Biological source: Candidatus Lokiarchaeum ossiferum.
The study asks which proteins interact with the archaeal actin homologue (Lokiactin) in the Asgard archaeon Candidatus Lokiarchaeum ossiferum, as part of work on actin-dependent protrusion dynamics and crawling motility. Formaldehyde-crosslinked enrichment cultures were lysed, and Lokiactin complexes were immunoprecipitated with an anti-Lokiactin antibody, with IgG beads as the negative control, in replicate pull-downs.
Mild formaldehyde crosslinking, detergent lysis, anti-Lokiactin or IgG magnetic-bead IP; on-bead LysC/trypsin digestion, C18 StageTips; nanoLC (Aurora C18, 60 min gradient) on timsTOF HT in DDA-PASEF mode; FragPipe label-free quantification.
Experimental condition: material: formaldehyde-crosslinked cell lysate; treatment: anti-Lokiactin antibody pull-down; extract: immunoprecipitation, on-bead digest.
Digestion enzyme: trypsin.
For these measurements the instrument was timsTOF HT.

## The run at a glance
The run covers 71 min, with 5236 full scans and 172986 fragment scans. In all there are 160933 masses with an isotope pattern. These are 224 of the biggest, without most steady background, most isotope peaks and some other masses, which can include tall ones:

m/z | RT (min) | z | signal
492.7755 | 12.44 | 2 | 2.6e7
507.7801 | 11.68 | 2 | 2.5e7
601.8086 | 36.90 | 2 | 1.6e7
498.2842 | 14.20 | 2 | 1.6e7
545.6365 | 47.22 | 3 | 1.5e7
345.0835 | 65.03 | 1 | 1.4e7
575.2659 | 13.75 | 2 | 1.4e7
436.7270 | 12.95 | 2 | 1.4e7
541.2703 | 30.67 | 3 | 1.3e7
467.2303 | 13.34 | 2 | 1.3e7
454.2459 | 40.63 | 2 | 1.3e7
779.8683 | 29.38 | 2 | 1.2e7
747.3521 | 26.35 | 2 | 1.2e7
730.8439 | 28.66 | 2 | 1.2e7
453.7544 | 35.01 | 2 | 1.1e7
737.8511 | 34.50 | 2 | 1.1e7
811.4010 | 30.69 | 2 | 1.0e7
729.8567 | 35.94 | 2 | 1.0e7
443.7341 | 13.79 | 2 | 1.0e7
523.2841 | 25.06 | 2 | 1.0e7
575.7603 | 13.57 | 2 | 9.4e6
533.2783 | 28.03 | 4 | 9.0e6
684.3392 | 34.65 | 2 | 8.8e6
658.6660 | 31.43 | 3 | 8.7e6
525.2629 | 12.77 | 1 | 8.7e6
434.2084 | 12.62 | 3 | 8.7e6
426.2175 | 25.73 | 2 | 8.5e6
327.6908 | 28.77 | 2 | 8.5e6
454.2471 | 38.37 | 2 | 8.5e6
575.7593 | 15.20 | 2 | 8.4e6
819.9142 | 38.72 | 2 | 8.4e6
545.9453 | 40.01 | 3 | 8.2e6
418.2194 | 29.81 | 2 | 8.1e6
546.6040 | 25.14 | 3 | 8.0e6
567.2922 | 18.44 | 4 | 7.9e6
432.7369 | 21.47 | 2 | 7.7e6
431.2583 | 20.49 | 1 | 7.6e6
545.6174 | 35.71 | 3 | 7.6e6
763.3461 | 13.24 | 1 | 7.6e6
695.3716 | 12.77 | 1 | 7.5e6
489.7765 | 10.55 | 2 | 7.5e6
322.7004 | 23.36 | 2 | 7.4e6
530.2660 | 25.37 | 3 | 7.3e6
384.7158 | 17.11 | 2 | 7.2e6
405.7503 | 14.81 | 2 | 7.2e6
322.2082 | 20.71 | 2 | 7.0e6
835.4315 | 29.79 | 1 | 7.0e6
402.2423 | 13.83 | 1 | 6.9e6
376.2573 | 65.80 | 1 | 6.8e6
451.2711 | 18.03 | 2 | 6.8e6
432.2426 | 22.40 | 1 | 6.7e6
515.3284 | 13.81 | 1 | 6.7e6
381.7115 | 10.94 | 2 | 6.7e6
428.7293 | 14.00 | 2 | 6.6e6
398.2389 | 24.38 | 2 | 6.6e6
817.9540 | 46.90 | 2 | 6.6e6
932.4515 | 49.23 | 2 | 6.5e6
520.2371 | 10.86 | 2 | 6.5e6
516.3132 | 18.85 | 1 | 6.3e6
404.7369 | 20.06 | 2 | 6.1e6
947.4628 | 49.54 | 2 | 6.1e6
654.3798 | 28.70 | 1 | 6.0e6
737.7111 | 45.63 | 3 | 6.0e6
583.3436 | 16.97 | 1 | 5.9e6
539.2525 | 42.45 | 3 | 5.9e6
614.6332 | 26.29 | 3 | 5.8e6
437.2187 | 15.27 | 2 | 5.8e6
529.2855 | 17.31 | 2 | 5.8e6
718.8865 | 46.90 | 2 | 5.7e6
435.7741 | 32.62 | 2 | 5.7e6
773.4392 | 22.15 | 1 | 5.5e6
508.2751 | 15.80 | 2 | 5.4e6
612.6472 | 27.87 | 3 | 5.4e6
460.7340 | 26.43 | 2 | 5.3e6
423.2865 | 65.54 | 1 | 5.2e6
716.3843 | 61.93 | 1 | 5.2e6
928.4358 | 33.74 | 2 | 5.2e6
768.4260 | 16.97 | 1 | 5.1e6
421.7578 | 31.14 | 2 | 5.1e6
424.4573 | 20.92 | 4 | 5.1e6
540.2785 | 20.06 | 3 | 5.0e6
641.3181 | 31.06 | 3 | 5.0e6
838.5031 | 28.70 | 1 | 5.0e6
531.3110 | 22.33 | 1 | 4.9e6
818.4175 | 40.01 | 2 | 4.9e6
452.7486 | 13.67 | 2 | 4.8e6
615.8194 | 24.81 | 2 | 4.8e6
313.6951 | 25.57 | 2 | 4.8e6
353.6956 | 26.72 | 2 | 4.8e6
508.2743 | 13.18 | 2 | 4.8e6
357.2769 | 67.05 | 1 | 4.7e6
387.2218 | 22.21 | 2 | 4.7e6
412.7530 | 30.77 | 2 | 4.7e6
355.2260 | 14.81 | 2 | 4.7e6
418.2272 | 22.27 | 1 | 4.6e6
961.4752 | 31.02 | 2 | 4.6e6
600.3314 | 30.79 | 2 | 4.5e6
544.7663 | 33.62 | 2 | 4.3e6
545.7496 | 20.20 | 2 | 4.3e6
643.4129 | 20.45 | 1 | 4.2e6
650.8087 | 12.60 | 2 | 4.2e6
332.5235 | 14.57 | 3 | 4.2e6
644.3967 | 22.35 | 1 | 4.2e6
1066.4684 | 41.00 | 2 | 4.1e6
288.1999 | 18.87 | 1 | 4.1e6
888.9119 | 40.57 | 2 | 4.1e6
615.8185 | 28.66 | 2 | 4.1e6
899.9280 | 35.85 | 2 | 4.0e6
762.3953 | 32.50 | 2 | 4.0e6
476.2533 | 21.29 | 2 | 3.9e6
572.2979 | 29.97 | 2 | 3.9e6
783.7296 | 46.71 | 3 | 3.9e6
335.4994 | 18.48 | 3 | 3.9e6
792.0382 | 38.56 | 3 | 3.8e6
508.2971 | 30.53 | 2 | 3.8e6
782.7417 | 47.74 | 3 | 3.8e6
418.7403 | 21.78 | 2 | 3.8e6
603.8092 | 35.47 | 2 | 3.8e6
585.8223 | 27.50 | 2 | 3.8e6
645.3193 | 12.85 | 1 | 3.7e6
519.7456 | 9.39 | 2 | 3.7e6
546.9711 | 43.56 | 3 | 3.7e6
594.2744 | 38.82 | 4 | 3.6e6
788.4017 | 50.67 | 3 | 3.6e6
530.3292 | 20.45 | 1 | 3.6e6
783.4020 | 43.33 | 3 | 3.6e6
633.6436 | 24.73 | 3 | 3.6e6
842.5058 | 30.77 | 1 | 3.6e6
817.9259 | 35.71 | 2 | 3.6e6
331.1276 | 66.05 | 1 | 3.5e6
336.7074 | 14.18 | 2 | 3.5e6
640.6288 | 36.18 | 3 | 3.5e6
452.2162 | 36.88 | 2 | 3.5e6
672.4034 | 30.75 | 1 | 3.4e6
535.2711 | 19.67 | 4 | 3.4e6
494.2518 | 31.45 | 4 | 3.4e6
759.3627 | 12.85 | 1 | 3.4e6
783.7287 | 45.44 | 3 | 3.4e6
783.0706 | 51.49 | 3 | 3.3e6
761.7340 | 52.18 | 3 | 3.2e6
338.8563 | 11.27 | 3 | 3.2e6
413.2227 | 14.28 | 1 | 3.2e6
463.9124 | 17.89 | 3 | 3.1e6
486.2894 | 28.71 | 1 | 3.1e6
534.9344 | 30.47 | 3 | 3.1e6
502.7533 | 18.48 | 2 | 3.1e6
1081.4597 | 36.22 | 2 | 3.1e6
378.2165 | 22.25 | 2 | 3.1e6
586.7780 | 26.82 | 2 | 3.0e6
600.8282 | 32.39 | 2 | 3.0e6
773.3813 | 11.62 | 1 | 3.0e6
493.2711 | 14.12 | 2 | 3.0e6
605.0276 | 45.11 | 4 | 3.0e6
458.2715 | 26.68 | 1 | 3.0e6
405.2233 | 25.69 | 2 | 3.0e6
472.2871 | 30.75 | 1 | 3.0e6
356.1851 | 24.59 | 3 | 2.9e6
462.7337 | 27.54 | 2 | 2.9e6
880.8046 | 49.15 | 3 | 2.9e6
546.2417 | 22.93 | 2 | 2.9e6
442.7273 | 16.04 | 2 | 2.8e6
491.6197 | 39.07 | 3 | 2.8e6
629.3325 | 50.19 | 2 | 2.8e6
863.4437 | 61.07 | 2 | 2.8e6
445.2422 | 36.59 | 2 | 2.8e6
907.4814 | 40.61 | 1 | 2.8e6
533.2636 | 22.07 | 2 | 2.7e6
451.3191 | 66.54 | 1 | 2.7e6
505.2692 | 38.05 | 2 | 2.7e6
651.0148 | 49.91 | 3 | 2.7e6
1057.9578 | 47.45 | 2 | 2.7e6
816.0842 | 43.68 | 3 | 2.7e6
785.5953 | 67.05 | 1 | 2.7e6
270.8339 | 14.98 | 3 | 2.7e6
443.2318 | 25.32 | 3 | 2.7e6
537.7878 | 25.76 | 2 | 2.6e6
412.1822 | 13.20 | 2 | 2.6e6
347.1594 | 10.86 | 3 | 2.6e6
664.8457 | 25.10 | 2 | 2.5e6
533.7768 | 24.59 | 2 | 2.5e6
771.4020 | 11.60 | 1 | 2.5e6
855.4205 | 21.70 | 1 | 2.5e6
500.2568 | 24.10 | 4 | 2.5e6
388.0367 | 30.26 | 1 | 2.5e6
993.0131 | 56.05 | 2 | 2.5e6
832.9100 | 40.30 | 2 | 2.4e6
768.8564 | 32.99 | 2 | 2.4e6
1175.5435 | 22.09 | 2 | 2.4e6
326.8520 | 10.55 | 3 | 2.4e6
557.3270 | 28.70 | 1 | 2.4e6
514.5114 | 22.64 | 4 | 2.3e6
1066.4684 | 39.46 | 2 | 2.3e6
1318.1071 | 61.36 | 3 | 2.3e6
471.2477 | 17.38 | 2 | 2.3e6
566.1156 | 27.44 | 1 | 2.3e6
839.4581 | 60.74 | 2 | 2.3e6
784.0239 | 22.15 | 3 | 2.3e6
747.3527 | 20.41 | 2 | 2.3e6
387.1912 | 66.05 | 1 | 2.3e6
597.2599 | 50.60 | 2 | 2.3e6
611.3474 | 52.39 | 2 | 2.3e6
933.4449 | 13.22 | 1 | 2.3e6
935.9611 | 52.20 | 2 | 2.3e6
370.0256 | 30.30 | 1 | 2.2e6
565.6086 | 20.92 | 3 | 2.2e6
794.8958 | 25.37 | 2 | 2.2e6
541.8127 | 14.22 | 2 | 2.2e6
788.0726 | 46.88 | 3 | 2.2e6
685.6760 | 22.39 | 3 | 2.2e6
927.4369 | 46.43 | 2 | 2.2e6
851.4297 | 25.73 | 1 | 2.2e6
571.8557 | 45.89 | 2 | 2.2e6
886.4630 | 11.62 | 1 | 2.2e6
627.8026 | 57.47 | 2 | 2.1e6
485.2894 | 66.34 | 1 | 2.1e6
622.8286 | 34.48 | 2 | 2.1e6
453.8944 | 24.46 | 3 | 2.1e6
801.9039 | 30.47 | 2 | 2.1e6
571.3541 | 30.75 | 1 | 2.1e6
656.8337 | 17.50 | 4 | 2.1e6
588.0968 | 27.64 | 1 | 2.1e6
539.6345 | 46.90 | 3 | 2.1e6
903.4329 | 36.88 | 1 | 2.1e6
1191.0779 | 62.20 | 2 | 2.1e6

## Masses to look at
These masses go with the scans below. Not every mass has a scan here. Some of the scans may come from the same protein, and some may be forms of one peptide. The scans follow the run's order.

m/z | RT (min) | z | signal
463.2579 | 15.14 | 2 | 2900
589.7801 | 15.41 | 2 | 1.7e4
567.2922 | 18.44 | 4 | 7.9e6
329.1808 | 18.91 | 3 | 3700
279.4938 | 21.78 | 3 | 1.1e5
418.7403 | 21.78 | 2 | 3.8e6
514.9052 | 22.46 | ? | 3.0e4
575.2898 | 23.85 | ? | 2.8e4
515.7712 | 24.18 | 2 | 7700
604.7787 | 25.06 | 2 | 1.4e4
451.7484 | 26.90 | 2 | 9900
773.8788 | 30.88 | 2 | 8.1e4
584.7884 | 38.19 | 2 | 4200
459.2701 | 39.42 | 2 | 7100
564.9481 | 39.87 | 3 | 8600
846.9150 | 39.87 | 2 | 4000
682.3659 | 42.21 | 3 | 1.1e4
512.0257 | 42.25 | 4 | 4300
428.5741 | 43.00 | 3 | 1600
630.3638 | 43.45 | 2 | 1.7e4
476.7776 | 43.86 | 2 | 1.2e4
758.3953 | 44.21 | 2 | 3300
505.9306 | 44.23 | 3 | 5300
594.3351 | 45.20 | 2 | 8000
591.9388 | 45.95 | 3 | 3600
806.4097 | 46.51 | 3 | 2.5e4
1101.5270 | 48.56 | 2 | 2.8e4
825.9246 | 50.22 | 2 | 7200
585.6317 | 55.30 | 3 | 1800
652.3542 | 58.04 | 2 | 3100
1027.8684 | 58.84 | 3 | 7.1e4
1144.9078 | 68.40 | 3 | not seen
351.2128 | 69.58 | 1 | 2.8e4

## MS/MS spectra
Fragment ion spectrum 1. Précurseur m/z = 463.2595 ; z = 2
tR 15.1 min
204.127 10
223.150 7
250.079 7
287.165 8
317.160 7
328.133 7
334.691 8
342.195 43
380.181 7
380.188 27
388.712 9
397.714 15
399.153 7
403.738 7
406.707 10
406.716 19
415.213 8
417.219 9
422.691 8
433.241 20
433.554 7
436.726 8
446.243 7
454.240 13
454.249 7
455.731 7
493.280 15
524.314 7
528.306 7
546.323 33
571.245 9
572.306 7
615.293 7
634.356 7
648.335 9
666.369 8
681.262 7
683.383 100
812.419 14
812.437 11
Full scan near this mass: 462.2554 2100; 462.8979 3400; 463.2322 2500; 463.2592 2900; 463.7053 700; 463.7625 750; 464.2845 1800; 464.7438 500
Peak identities: 342.195 -> y6++; 380.188 -> b3; 397.714 -> y7-H2O++; 406.716 -> y7++; 433.241 -> y4; 454.249 -> prec-H2O++; 493.280 -> b4; 546.323 -> y5; 683.383 -> y6; 812.419 -> y7
Top hit: LEHIQTGK
Confidence: 98%
From: proteasome endopeptidase complex (NEF87_001989, A0ABY6HTB1)

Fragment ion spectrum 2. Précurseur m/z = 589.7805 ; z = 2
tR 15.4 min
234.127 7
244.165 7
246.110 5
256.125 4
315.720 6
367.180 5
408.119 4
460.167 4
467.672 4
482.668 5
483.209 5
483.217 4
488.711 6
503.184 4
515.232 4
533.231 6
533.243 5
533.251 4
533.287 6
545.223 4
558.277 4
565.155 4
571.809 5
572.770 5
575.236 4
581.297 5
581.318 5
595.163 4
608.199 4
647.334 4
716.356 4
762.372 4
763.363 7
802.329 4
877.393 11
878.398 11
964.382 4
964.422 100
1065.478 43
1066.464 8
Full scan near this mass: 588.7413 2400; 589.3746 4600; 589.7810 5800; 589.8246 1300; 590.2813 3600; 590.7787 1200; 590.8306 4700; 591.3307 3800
Peak identities: 533.243 -> y10++; 647.334 -> y6; 762.372 -> y7; 877.393 -> y8; 878.398 -> y8 iso1; 964.422 -> y9; 1065.478 -> y10
Top hit: ITSDDDQSVAK
Confidence: 99%
From: PCI domain-containing protein (NEF87_003698, A0ABY6HV68)

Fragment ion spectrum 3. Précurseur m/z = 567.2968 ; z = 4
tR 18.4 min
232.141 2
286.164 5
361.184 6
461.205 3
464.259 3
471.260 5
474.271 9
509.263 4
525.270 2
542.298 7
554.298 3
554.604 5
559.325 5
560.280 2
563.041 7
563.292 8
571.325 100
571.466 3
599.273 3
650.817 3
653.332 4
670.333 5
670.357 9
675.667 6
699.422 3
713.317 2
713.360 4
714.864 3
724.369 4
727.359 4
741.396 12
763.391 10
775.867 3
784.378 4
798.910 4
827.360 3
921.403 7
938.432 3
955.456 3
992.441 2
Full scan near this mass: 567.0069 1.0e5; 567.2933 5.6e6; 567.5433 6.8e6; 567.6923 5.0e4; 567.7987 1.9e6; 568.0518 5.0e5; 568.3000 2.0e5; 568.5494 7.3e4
Peak identities: 232.141 -> y2; 361.184 -> b4; 474.271 -> b5; 653.332 -> y11-NH3++; 699.422 -> b7
Top hit: GFGVIKPDEDIDEYLTKLGR via the M+1 peak
Confidence: 30%
From: 50S ribosomal protein L1 (NEF87_004208, A0ABY6HWL4), if the peptide is right

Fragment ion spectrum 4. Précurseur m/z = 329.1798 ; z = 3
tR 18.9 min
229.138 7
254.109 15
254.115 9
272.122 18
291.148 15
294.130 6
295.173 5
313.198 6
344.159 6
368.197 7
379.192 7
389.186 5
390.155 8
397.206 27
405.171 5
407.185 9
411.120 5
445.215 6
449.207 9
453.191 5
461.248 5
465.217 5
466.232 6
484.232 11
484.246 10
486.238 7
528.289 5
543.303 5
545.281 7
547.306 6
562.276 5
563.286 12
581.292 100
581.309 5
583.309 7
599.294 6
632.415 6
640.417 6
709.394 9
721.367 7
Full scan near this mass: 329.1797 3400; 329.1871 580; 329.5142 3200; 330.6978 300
Peak identities: 291.148 -> y5++; 295.173 -> b5++; 379.192 -> y3-H2O; 397.206 -> y3; 466.232 -> y4-H2O; 484.246 -> y4; 563.286 -> y5-H2O; 581.292 -> y5; 709.394 -> y6
Top hit: LYKPSSYK
Confidence: 90%
From: ABC transmembrane type-1 domain-containing protein (NEF87_000725, A0ABY6HLP9)

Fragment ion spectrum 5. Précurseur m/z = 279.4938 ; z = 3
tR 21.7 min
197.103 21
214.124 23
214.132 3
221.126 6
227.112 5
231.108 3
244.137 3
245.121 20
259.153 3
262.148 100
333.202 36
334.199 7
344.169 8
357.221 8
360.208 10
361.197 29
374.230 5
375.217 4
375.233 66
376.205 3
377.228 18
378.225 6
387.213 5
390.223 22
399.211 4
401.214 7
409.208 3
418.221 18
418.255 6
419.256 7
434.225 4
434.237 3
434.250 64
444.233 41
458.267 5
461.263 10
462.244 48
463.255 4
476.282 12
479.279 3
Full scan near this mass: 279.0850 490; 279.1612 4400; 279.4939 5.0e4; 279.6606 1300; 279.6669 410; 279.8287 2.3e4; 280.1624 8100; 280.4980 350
Peak identities: 197.103 -> b2-NH3; 214.132 -> b2; 244.137 -> y2-H2O; 245.121 -> y2-NH3; 262.148 -> y2; 333.202 -> a3; 344.169 -> b3-NH3; 357.221 -> y3-H2O; 361.197 -> b3; 375.233 -> y3; 390.223 -> y6++; 434.250 -> a4; 444.233 -> b4-H2O; 458.267 -> y4-H2O; 462.244 -> b4; 476.282 -> y4
Top hit: GRFTISR
Confidence: 90%
Not ruled out: GRFTLSR (10%)
Mass alone cannot separate the I and L versions.

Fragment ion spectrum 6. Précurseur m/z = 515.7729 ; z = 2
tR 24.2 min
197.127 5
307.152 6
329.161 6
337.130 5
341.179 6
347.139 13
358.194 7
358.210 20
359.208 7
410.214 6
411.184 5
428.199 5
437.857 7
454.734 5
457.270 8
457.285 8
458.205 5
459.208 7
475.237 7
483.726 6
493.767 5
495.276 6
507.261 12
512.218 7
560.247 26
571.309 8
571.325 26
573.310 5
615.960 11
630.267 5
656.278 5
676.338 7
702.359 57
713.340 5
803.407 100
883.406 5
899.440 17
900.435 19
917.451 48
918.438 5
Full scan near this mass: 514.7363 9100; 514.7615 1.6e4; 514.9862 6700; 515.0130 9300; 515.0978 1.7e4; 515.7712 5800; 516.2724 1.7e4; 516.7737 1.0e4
Peak identities: 341.179 -> y3-NH3; 347.139 -> internal NTM; 358.210 -> y3; 457.270 -> y4; 507.261 -> prec-NH3++; 571.325 -> y5; 702.359 -> y6; 803.407 -> y7; 899.440 -> y8-H2O; 900.435 -> y8-NH3; 917.451 -> y8
Top hit: INTMNVNPK
Confidence: 99%
From: PCI domain-containing protein (NEF87_003698, A0ABY6HV68)

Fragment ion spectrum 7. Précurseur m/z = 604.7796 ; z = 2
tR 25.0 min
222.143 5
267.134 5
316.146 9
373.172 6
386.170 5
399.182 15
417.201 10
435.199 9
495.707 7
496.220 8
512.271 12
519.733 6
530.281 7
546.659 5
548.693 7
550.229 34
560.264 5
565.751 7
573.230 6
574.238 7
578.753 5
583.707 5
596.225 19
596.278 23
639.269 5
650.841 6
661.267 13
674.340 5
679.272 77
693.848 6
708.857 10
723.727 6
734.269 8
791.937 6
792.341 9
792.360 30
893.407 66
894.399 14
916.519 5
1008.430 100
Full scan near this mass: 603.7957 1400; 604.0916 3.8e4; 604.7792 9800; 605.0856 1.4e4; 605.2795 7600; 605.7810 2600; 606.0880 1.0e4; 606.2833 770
Peak identities: 316.146 -> b3; 399.182 -> b4-H2O; 417.201 -> b4; 435.199 -> y3; 495.707 -> y8-H2O++; 512.271 -> b5-H2O; 530.281 -> b5; 550.229 -> y4; 661.267 -> y5-H2O; 679.272 -> y5; 792.360 -> y6; 893.407 -> y7; 1008.430 -> y8
Top hit: SLDTIEDC[+57.0215]QK
Confidence: 99%
From: PCI domain-containing protein (NEF87_003698, A0ABY6HV68)

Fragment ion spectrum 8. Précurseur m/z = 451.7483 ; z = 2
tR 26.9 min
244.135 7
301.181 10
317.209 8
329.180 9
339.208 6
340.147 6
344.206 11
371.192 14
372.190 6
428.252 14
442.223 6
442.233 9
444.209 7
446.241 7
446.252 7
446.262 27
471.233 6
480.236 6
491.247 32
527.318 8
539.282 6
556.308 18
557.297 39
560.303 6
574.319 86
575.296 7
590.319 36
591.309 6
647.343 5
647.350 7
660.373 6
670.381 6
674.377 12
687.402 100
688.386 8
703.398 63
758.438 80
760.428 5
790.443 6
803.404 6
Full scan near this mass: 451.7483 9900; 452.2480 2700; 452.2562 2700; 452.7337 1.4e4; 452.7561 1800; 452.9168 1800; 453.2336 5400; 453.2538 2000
Peak identities: 329.180 -> b4; 344.206 -> y6++; 371.192 -> internal LQE; 428.252 -> y4-H2O; 446.262 -> y4; 556.308 -> y5-H2O; 557.297 -> y5-NH3; 574.319 -> y5; 670.381 -> y6-NH3; 687.402 -> y6; 758.438 -> y7
Top hit: GSALQEIGK
Confidence: 85%
From: ABC transmembrane type-1 domain-containing protein (NEF87_000725, A0ABY6HLP9)

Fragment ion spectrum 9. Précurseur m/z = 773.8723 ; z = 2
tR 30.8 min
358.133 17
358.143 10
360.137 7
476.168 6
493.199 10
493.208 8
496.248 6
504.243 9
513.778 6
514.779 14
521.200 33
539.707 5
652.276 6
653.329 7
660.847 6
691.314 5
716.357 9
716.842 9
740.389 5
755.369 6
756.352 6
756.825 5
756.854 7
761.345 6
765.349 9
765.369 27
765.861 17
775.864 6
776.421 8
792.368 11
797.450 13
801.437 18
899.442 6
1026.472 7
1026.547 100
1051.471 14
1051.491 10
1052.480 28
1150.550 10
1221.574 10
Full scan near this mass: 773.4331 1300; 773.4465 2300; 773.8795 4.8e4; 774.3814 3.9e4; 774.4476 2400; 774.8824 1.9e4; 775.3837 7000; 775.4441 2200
Peak identities: 496.248 -> b5; 691.314 -> y5; 716.842 -> y13++; 755.369 -> b8; 765.349 -> prec-NH3++; 792.368 -> y6; 1051.471 -> y9; 1150.550 -> y10; 1221.574 -> y11
Top hit: NPNAVSTATEWNSR
Confidence: 90%
From: Urocanate hydratase (NEF87_001129, A0ABY6HMV9)

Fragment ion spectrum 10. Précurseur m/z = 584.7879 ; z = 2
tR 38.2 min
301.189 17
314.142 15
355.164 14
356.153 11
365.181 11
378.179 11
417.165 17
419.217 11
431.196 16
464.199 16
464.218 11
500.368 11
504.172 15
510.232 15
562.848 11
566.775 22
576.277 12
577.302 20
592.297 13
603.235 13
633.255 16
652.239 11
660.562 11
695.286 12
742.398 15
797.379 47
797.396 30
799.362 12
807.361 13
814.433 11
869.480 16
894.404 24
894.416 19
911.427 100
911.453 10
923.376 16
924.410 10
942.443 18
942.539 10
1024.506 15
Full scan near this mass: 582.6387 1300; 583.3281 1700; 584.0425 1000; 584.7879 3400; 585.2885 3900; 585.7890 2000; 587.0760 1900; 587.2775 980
Peak identities: 355.164 -> b4-NH3; 431.196 -> internal IDMA; 464.218 -> y4; 576.277 -> prec-NH3++; 577.302 -> y5; 797.379 -> y7; 894.404 -> y8-NH3; 911.427 -> y8; 1024.506 -> y9
Top hit: GSINGYIDMAK
Confidence: 99%
From: PCI domain-containing protein (NEF87_003698, A0ABY6HV68)

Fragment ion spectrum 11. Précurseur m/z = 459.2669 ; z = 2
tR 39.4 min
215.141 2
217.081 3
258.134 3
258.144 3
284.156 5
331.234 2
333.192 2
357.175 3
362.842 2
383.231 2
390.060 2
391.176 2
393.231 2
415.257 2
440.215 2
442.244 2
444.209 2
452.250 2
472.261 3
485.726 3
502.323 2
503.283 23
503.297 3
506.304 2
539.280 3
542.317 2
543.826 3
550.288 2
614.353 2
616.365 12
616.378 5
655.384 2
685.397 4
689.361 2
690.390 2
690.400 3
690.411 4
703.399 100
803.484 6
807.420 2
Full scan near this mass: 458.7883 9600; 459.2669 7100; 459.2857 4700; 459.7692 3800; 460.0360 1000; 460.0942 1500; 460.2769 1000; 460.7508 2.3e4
Peak identities: 215.141 -> b2; 258.144 -> internal SIG; 331.234 -> y3; 357.175 -> internal GDLA; 415.257 -> b4; 503.283 -> y5; 616.365 -> y6; 685.397 -> y7-H2O; 703.399 -> y7
Top hit: TISIGDLAK
Confidence: 95%
From: PCI domain-containing protein (NEF87_003698, A0ABY6HV68)

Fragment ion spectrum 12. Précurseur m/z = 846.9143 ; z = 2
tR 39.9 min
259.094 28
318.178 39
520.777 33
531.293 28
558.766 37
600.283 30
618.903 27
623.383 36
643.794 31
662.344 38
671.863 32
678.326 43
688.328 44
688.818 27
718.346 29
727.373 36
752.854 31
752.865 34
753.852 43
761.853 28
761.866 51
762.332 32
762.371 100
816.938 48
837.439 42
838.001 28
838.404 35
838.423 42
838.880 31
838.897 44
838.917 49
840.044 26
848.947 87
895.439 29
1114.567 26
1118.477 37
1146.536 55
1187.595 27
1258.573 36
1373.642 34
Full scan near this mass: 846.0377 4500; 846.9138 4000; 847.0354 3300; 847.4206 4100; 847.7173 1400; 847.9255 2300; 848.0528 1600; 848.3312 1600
Peak identities: 318.178 -> b3; 688.328 -> y11++; 752.854 -> y12-H2O++; 761.866 -> y12++; 838.404 -> prec-NH3++; 895.439 -> y7; 1146.536 -> y9; 1187.595 -> b10
Top hit: GIFTQNHEFLTEEK
Confidence: 90%
From: PCI domain-containing protein (NEF87_003698, A0ABY6HV68)

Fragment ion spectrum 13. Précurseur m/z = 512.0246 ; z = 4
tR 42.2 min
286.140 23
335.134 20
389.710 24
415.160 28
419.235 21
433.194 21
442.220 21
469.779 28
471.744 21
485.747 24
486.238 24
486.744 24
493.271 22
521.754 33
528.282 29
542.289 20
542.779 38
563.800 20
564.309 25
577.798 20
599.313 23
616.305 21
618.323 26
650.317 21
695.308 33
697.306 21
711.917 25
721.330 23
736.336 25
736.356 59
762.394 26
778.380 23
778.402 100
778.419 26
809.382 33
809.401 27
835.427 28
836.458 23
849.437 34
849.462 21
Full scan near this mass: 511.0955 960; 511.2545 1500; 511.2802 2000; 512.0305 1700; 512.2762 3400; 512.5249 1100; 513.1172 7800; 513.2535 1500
Peak identities: 335.134 -> internal GNY; 389.710 -> y7++; 419.235 -> internal LPHA; 493.271 -> y4-NH3; 542.289 -> b9++; 577.798 -> b10++; 711.917 -> y13++; 736.356 -> b6; 778.402 -> y7; 836.458 -> y15-NH3++; 849.437 -> b7
Top hit: IDQEHLLPHAIPGNYISK
Confidence: 90%
From: 50S ribosomal protein L1 (NEF87_004208, A0ABY6HWL4)

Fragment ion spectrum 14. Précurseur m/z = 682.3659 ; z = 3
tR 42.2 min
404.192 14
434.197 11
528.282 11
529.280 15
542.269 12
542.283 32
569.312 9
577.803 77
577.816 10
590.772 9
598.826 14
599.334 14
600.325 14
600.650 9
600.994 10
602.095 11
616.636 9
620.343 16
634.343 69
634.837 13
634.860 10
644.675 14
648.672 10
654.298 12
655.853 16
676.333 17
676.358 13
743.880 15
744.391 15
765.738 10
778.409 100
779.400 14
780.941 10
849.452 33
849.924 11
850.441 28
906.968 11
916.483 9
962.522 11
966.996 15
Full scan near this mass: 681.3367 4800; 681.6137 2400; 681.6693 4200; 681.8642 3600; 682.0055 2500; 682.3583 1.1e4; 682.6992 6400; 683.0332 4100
The same neutral mass as scan 13, in a different charge state and at about the same time. Shared peaks include that scan's b7, b9++, b10++ and y7.
Peak identities: 542.283 -> b9++; 577.803 -> b10++; 598.826 -> y11++; 634.343 -> b11++; 644.675 -> y17+++; 676.358 -> prec-H2O+++; 778.409 -> y7; 849.452 -> b7; 849.924 -> b15++; 962.522 -> y9
Top hit: IDQEHLLPHAIPGNYISK
Confidence: 90%
From: 50S ribosomal protein L1 (NEF87_004208, A0ABY6HWL4)

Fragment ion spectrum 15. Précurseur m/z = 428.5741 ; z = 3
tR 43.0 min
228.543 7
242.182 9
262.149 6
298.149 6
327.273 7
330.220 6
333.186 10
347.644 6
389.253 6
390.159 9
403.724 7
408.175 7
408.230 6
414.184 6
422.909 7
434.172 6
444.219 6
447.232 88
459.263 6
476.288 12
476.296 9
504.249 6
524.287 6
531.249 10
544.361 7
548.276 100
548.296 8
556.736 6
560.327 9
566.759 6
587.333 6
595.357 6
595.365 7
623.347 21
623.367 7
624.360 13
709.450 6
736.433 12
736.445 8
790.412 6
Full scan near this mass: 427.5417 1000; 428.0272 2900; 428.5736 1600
Peak identities: 242.182 -> b2; 262.149 -> y2; 333.186 -> y3; 447.232 -> y4; 459.263 -> b4-NH3; 476.288 -> b4; 531.249 -> y5-NH3; 548.276 -> y5; 595.357 -> a5; 623.347 -> b5; 736.445 -> b6; 790.412 -> y7-H2O
Top hit: KLSFFLTNASR
Confidence: 99%
From: Uncharacterized protein (NEF87_003837, A0ABY6HVK3)

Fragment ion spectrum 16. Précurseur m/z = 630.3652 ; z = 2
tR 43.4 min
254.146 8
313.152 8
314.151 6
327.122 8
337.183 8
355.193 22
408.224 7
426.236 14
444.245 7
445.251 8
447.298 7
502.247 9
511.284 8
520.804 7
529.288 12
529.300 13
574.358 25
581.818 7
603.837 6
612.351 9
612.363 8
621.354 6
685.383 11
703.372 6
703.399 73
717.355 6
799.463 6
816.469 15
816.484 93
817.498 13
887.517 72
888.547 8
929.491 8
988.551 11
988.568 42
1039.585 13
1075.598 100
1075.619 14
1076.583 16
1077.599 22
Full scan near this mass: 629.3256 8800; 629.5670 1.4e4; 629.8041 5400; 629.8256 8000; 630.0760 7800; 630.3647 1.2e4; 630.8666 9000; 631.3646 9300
Peak identities: 254.146 -> b3-H2O; 355.193 -> b4-H2O; 426.236 -> b5-H2O; 444.245 -> b5; 529.300 -> y10-H2O++; 574.358 -> y5; 621.354 -> prec-H2O++; 685.383 -> y6-H2O; 703.399 -> y6; 799.463 -> y7-NH3; 816.484 -> y7; 887.517 -> y8; 988.568 -> y9; 1075.598 -> y10
Top hit: ALSTAIEQSVLK
Confidence: 99%
From: 50S ribosomal protein L1 (NEF87_004208, A0ABY6HWL4)

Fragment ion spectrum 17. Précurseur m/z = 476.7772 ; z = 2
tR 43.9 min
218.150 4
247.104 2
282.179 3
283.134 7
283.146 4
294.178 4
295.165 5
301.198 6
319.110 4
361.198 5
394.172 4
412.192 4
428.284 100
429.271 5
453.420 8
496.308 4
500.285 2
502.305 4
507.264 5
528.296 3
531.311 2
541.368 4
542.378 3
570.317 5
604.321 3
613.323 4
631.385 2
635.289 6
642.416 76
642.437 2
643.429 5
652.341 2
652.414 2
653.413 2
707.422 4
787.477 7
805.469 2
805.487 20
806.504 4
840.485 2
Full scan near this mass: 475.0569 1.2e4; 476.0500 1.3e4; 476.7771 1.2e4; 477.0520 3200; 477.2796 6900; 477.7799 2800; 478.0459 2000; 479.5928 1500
Peak identities: 218.150 -> y2; 282.179 -> internal PLA; 283.146 -> a2; 394.172 -> b3-H2O; 412.192 -> b3; 428.284 -> y4; 507.264 -> b4-H2O; 541.368 -> y5; 604.321 -> b5-H2O; 642.416 -> y6; 787.477 -> y7-H2O; 805.487 -> y7
Top hit: FYTIPLAK
Confidence: 99%
From: Large ribosomal subunit protein eL31 (rpl31e, A0ABY6HQX4)

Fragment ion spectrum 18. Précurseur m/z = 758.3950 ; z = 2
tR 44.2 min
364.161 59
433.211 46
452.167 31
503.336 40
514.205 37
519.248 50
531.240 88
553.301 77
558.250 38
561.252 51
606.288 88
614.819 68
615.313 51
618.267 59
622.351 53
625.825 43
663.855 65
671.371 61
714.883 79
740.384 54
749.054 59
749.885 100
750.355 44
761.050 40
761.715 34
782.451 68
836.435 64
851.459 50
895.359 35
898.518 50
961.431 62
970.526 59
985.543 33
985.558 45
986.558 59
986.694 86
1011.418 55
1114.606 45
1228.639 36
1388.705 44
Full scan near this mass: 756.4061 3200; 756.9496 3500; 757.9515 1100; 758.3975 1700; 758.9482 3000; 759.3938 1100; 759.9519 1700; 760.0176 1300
Peak identities: 503.336 -> y4; 514.205 -> b5-NH3; 531.240 -> b5; 614.819 -> y10++; 618.267 -> b6; 671.371 -> y11++; 714.883 -> y12++; 749.885 -> prec-NH3++; 898.518 -> y7; 985.543 -> y8; 1114.606 -> y9; 1228.639 -> y10
Top hit: SSLNESFFTSLRK
Confidence: 99%
From: Uncharacterized protein (NEF87_003837, A0ABY6HVK3)

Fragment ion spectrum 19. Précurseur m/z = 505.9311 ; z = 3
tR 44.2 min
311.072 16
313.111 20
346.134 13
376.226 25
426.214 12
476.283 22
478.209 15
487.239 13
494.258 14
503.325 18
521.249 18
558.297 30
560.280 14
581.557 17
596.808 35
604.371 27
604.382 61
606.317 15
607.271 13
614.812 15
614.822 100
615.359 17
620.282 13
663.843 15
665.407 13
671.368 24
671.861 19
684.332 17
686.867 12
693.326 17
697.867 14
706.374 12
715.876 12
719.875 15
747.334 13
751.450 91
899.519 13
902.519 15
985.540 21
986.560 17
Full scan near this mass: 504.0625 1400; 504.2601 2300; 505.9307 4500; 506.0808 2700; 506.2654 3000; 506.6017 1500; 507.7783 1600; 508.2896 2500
The same neutral mass as scan 18, at another charge and at about the same time. Shared peaks include that scan's y4, y8, y10++ and y11++.
Peak identities: 376.226 -> y6++; 503.325 -> y4; 604.382 -> y5; 606.317 -> y10-NH3++; 614.822 -> y10++; 671.368 -> y11++; 706.374 -> y12-NH3++; 747.334 -> b7-H2O; 751.450 -> y6; 985.540 -> y8
Top hit: SSLNESFFTSLRK
Confidence: 99%
From: Uncharacterized protein (NEF87_003837, A0ABY6HVK3)

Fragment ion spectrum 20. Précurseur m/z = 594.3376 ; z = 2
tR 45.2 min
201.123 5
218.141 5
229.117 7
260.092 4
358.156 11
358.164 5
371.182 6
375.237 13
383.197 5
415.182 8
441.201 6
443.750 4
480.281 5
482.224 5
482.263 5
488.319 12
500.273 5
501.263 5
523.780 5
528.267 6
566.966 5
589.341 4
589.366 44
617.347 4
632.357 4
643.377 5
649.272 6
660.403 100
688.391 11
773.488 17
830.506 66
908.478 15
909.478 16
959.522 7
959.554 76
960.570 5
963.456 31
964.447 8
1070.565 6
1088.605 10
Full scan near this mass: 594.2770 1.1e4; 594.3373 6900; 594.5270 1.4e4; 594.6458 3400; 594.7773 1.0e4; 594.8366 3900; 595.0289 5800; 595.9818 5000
Peak identities: 201.123 -> a2; 229.117 -> b2; 358.164 -> b3; 375.237 -> y3; 415.182 -> b4; 480.281 -> y9++; 488.319 -> y4; 500.273 -> a5; 528.267 -> b5; 589.366 -> y5; 643.377 -> y6-NH3; 660.403 -> y6; 773.488 -> y7; 830.506 -> y8; 959.554 -> y9; 1088.605 -> y10
Top hit: VEEGLATLISR
Confidence: 99%
From: PCI domain-containing protein (NEF87_003698, A0ABY6HV68)

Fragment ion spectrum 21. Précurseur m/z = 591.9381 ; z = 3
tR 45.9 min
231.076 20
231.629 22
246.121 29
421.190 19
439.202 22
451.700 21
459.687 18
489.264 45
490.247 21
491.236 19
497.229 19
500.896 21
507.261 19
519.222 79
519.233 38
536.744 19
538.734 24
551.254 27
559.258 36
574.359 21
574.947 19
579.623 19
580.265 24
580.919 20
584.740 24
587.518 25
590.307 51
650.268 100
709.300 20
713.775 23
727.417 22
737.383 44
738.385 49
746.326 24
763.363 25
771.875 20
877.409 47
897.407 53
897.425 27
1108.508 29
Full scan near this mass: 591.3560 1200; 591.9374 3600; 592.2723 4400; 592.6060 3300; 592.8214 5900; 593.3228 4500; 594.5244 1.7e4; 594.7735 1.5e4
Peak identities: 421.190 -> internal FC[+57.0215]L; 439.202 -> b7++; 489.264 -> y4; 490.247 -> b4; 497.229 -> y8-H2O++; 519.222 -> b8++; 590.307 -> y5; 650.268 -> b5; 737.383 -> y6; 746.326 -> b6-NH3; 763.363 -> b6; 877.409 -> b7; 897.407 -> y7
Top hit: GREFC[+57.0215]LNC[+57.0215]FTNDLK
Confidence: 99%
From: PCI domain-containing protein (NEF87_003698, A0ABY6HV68)

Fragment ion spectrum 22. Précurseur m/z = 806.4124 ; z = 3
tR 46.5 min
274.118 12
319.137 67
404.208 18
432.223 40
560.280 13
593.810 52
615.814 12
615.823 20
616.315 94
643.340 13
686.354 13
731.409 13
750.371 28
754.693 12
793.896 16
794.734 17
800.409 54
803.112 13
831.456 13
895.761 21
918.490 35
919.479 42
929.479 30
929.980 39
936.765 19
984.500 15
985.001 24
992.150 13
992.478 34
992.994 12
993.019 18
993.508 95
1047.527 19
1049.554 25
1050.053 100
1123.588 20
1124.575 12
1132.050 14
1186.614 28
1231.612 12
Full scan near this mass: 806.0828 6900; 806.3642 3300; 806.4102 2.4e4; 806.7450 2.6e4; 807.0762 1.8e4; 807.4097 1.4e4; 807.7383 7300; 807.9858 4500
Peak identities: 319.137 -> b3; 404.208 -> y4; 432.223 -> b4; 560.280 -> b5; 686.354 -> b12++; 750.371 -> b13++; 793.896 -> b14++; 800.409 -> prec-H2O+++; 831.456 -> y8; 918.490 -> y9; 929.479 -> y17++; 929.980 -> y17++ iso1; 984.500 -> y18-H2O++; 985.001 -> y18-NH3++; 993.508 -> y18++; 1050.053 -> y19++; 1123.588 -> y20++
Top hit: NGFIQSLKDDPRQSTNVLGEAK
Confidence: 40%

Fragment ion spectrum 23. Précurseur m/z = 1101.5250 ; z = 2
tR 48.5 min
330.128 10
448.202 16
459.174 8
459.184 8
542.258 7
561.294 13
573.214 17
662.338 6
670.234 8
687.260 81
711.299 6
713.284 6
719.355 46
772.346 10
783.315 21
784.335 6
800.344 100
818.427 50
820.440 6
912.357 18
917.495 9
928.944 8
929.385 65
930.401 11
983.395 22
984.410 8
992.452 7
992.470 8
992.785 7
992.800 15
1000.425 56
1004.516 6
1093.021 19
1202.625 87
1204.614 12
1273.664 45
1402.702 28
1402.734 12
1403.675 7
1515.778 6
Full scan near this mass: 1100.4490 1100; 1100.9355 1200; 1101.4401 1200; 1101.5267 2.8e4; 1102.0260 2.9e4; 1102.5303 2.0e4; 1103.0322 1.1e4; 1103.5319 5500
Peak identities: 330.128 -> b3; 448.202 -> y4; 459.174 -> b4; 561.294 -> y5; 573.214 -> b5; 662.338 -> y6; 670.234 -> b6-NH3; 687.260 -> b6; 719.355 -> y7; 772.346 -> a7; 783.315 -> b7-NH3; 800.344 -> b7; 818.427 -> y8; 912.357 -> b8-NH3; 917.495 -> y9; 929.385 -> b8; 983.395 -> b9-NH3; 992.470 -> y19-H2O++; 1000.425 -> b9; 1004.516 -> y10; 1093.021 -> prec-NH3++; 1202.625 -> y12; 1273.664 -> y13; 1402.702 -> y14; 1515.778 -> y15
Top hit: [+42.0106]-SAEENNIEAPTSVVGTIDGEK
Confidence: 99%
From: ABC transmembrane type-1 domain-containing protein (NEF87_000725, A0ABY6HLP9)

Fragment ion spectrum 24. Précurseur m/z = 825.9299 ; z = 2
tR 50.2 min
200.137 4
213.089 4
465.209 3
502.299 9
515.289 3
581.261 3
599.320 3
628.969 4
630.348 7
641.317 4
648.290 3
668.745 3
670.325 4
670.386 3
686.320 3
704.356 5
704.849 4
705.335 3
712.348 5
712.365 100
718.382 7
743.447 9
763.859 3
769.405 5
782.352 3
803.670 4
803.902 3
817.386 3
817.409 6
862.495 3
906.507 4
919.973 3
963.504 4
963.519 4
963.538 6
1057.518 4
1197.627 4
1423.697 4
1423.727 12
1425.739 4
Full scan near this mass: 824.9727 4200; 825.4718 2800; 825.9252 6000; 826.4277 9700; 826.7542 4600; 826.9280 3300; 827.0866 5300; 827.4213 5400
Peak identities: 200.137 -> a2; 502.299 -> y4; 599.320 -> y10++; 630.348 -> y5; 670.325 -> b6-H2O; 712.365 -> y12++; 743.447 -> y6; 817.409 -> prec-NH3++; 906.507 -> y7; 963.519 -> y8; 1197.627 -> y10; 1423.727 -> y12
Top hit: NLPESFGYLQNLQK
Confidence: 99%
From: Disease resistance R13L4/SHOC-2-like LRR domain-containing protein (NEF87_000631, A0ABY6HLR4)

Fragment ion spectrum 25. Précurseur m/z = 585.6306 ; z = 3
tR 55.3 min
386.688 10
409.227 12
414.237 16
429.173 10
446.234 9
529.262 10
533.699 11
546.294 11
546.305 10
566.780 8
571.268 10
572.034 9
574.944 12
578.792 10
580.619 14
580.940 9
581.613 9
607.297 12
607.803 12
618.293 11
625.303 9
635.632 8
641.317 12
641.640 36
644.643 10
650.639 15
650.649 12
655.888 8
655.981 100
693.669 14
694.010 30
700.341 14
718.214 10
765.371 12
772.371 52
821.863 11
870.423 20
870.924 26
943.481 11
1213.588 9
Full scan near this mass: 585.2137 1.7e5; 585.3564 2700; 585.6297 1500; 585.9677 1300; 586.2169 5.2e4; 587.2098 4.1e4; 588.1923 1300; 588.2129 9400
Peak identities: 386.688 -> y6++; 409.227 -> y3; 529.262 -> y9++; 578.792 -> y10++; 607.297 -> y11++; 607.803 -> y11++ iso1; 625.303 -> y5; 700.341 -> y12++; 772.371 -> y6; 870.423 -> b8; 1213.588 -> y11
Top hit: LLEWGVDGIFTDHPR
Confidence: 99%
From: GP-PDE domain-containing protein (NEF87_001731, A0ABY6HPJ8)

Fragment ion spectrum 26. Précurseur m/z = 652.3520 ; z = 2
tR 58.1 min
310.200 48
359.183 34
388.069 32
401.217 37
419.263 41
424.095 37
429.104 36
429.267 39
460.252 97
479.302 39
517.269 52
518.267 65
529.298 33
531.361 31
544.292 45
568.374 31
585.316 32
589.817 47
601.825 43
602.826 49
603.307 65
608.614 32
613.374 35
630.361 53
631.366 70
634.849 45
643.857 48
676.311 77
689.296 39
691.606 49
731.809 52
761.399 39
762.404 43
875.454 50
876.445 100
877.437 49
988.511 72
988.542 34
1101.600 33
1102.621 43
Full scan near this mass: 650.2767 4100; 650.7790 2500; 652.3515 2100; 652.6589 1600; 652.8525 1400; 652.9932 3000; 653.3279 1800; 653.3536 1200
Peak identities: 429.267 -> b4; 460.252 -> y4; 517.269 -> y5; 601.825 -> y11++; 630.361 -> y6; 761.399 -> y7; 875.454 -> y8; 988.511 -> y9; 1101.600 -> y10
Top hit: TTLLNMIGGLDR
Confidence: 99%
From: Vitamin B12 import ATP-binding protein BtuD (NEF87_001750, A0ABY6HPL8)

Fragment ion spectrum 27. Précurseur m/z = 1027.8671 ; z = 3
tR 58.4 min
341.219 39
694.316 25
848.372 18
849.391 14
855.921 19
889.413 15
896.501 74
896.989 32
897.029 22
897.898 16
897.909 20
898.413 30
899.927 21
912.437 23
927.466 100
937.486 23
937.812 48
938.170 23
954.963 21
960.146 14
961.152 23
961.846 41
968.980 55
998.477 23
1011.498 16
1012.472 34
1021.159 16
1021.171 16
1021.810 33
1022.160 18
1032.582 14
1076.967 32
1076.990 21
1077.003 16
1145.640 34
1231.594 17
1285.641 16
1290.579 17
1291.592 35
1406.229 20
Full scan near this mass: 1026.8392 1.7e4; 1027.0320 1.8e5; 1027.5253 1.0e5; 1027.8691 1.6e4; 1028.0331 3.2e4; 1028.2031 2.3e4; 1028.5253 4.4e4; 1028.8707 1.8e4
Peak identities: 341.219 -> y3; 694.316 -> b13++; 896.501 -> y17++; 912.437 -> b17++; 937.486 -> y26+++; 937.812 -> y26+++ iso1; 968.980 -> b18++; 1011.498 -> b10-H2O; 1012.472 -> b10-NH3; 1145.640 -> y11; 1290.579 -> b12
Top hit: TVAPSTC[+57.0215]SKPTC[+57.0215]PPPELLGGPSVFIFPPK
Confidence: 60%

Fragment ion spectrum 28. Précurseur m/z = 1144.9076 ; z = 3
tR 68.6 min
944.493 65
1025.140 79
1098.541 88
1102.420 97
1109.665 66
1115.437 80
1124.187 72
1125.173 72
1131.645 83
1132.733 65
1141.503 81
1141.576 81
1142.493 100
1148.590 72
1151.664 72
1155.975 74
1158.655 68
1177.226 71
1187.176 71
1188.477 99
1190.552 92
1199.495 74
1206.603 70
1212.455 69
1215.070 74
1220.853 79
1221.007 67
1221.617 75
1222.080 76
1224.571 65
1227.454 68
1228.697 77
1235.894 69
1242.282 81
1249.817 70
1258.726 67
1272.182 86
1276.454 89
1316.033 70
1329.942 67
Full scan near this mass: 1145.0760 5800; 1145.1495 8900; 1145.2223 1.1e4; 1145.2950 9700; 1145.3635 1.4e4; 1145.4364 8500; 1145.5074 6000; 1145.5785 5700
Peak identities: no assignments
Top hit: no confident match

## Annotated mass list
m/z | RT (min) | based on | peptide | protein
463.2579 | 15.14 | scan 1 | LEHIQTGK | proteasome endopeptidase complex (A0ABY6HTB1)
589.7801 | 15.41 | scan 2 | ITSDDDQSVAK | PCI domain-containing protein (A0ABY6HV68)
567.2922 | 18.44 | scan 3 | GFGVIKPDEDIDEYLTKLGR via the M+1 peak (only a guess) | 50S ribosomal protein L1 (A0ABY6HWL4), if the peptide is right
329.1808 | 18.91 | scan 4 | LYKPSSYK | ABC transmembrane type-1 domain-containing protein (A0ABY6HLP9)
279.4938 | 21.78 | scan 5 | GRFTISR | -
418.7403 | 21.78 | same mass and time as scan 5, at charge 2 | GRFTISR | -
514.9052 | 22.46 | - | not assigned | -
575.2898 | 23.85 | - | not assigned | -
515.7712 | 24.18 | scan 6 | INTMNVNPK | PCI domain-containing protein (A0ABY6HV68)
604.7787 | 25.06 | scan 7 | SLDTIEDC[+57.0215]QK | PCI domain-containing protein (A0ABY6HV68)
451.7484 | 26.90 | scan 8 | GSALQEIGK | ABC transmembrane type-1 domain-containing protein (A0ABY6HLP9)
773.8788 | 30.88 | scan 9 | NPNAVSTATEWNSR | Urocanate hydratase (A0ABY6HMV9)
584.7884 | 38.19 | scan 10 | GSINGYIDMAK | PCI domain-containing protein (A0ABY6HV68)
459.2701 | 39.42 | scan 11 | TISIGDLAK | PCI domain-containing protein (A0ABY6HV68)
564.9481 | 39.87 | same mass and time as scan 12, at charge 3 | GIFTQNHEFLTEEK | PCI domain-containing protein (A0ABY6HV68)
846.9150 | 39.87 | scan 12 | GIFTQNHEFLTEEK | PCI domain-containing protein (A0ABY6HV68)
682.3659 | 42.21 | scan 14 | IDQEHLLPHAIPGNYISK | 50S ribosomal protein L1 (A0ABY6HWL4)
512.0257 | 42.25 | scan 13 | IDQEHLLPHAIPGNYISK | 50S ribosomal protein L1 (A0ABY6HWL4)
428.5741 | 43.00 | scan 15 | KLSFFLTNASR | Uncharacterized protein (A0ABY6HVK3)
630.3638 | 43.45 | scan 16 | ALSTAIEQSVLK | 50S ribosomal protein L1 (A0ABY6HWL4)
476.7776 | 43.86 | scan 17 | FYTIPLAK | rpl31e
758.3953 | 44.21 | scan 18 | SSLNESFFTSLRK | Uncharacterized protein (A0ABY6HVK3)
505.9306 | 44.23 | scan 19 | SSLNESFFTSLRK | Uncharacterized protein (A0ABY6HVK3)
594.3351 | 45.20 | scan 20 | VEEGLATLISR | PCI domain-containing protein (A0ABY6HV68)
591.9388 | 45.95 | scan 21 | GREFC[+57.0215]LNC[+57.0215]FTNDLK | PCI domain-containing protein (A0ABY6HV68)
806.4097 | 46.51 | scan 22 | NGFIQSLKDDPRQSTNVLGEAK (only a guess) | -
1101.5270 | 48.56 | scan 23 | [+42.0106]-SAEENNIEAPTSVVGTIDGEK | ABC transmembrane type-1 domain-containing protein (A0ABY6HLP9)
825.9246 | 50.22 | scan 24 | NLPESFGYLQNLQK | Disease resistance R13L4/SHOC-2-like LRR domain-containing protein (A0ABY6HLR4)
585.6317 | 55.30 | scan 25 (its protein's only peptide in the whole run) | LLEWGVDGIFTDHPR | GP-PDE domain-containing protein (A0ABY6HPJ8) (rests on one peptide)
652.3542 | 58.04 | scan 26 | TTLLNMIGGLDR | Vitamin B12 import ATP-binding protein BtuD (A0ABY6HPL8)
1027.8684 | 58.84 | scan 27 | TVAPSTC[+57.0215]SKPTC[+57.0215]PPPELLGGPSVFIFPPK (uncertain) | -
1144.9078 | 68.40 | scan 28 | not assigned | -
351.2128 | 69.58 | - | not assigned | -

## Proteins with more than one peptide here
- Scans 2, 6, 7, 10, 11, 12, 20 and 21: 8 peptides of PCI domain-containing protein (NEF87_003698, A0ABY6HV68). These scans cover residues 33-46, 263-276, 290-298, 307-328, 453-461, 473-482 and 642-652 of its 697 residues.
- Scans 4, 8 and 23: 3 peptides of ABC transmembrane type-1 domain-containing protein (NEF87_000725, A0ABY6HLP9). These scans cover residues 2-22, 31-38 and 236-244 of its 368 residues.
- Scans 13, 14 and 16: 2 peptides of 50S ribosomal protein L1 (NEF87_004208, A0ABY6HWL4). These scans cover residues 11-22 and 55-72 of its 241 residues. Scan 3 may belong here too.
- Scans 15, 18 and 19: 2 peptides of Uncharacterized protein (NEF87_003837, A0ABY6HVK3). These scans cover residues 52-62 and 73-85 of its 145 residues.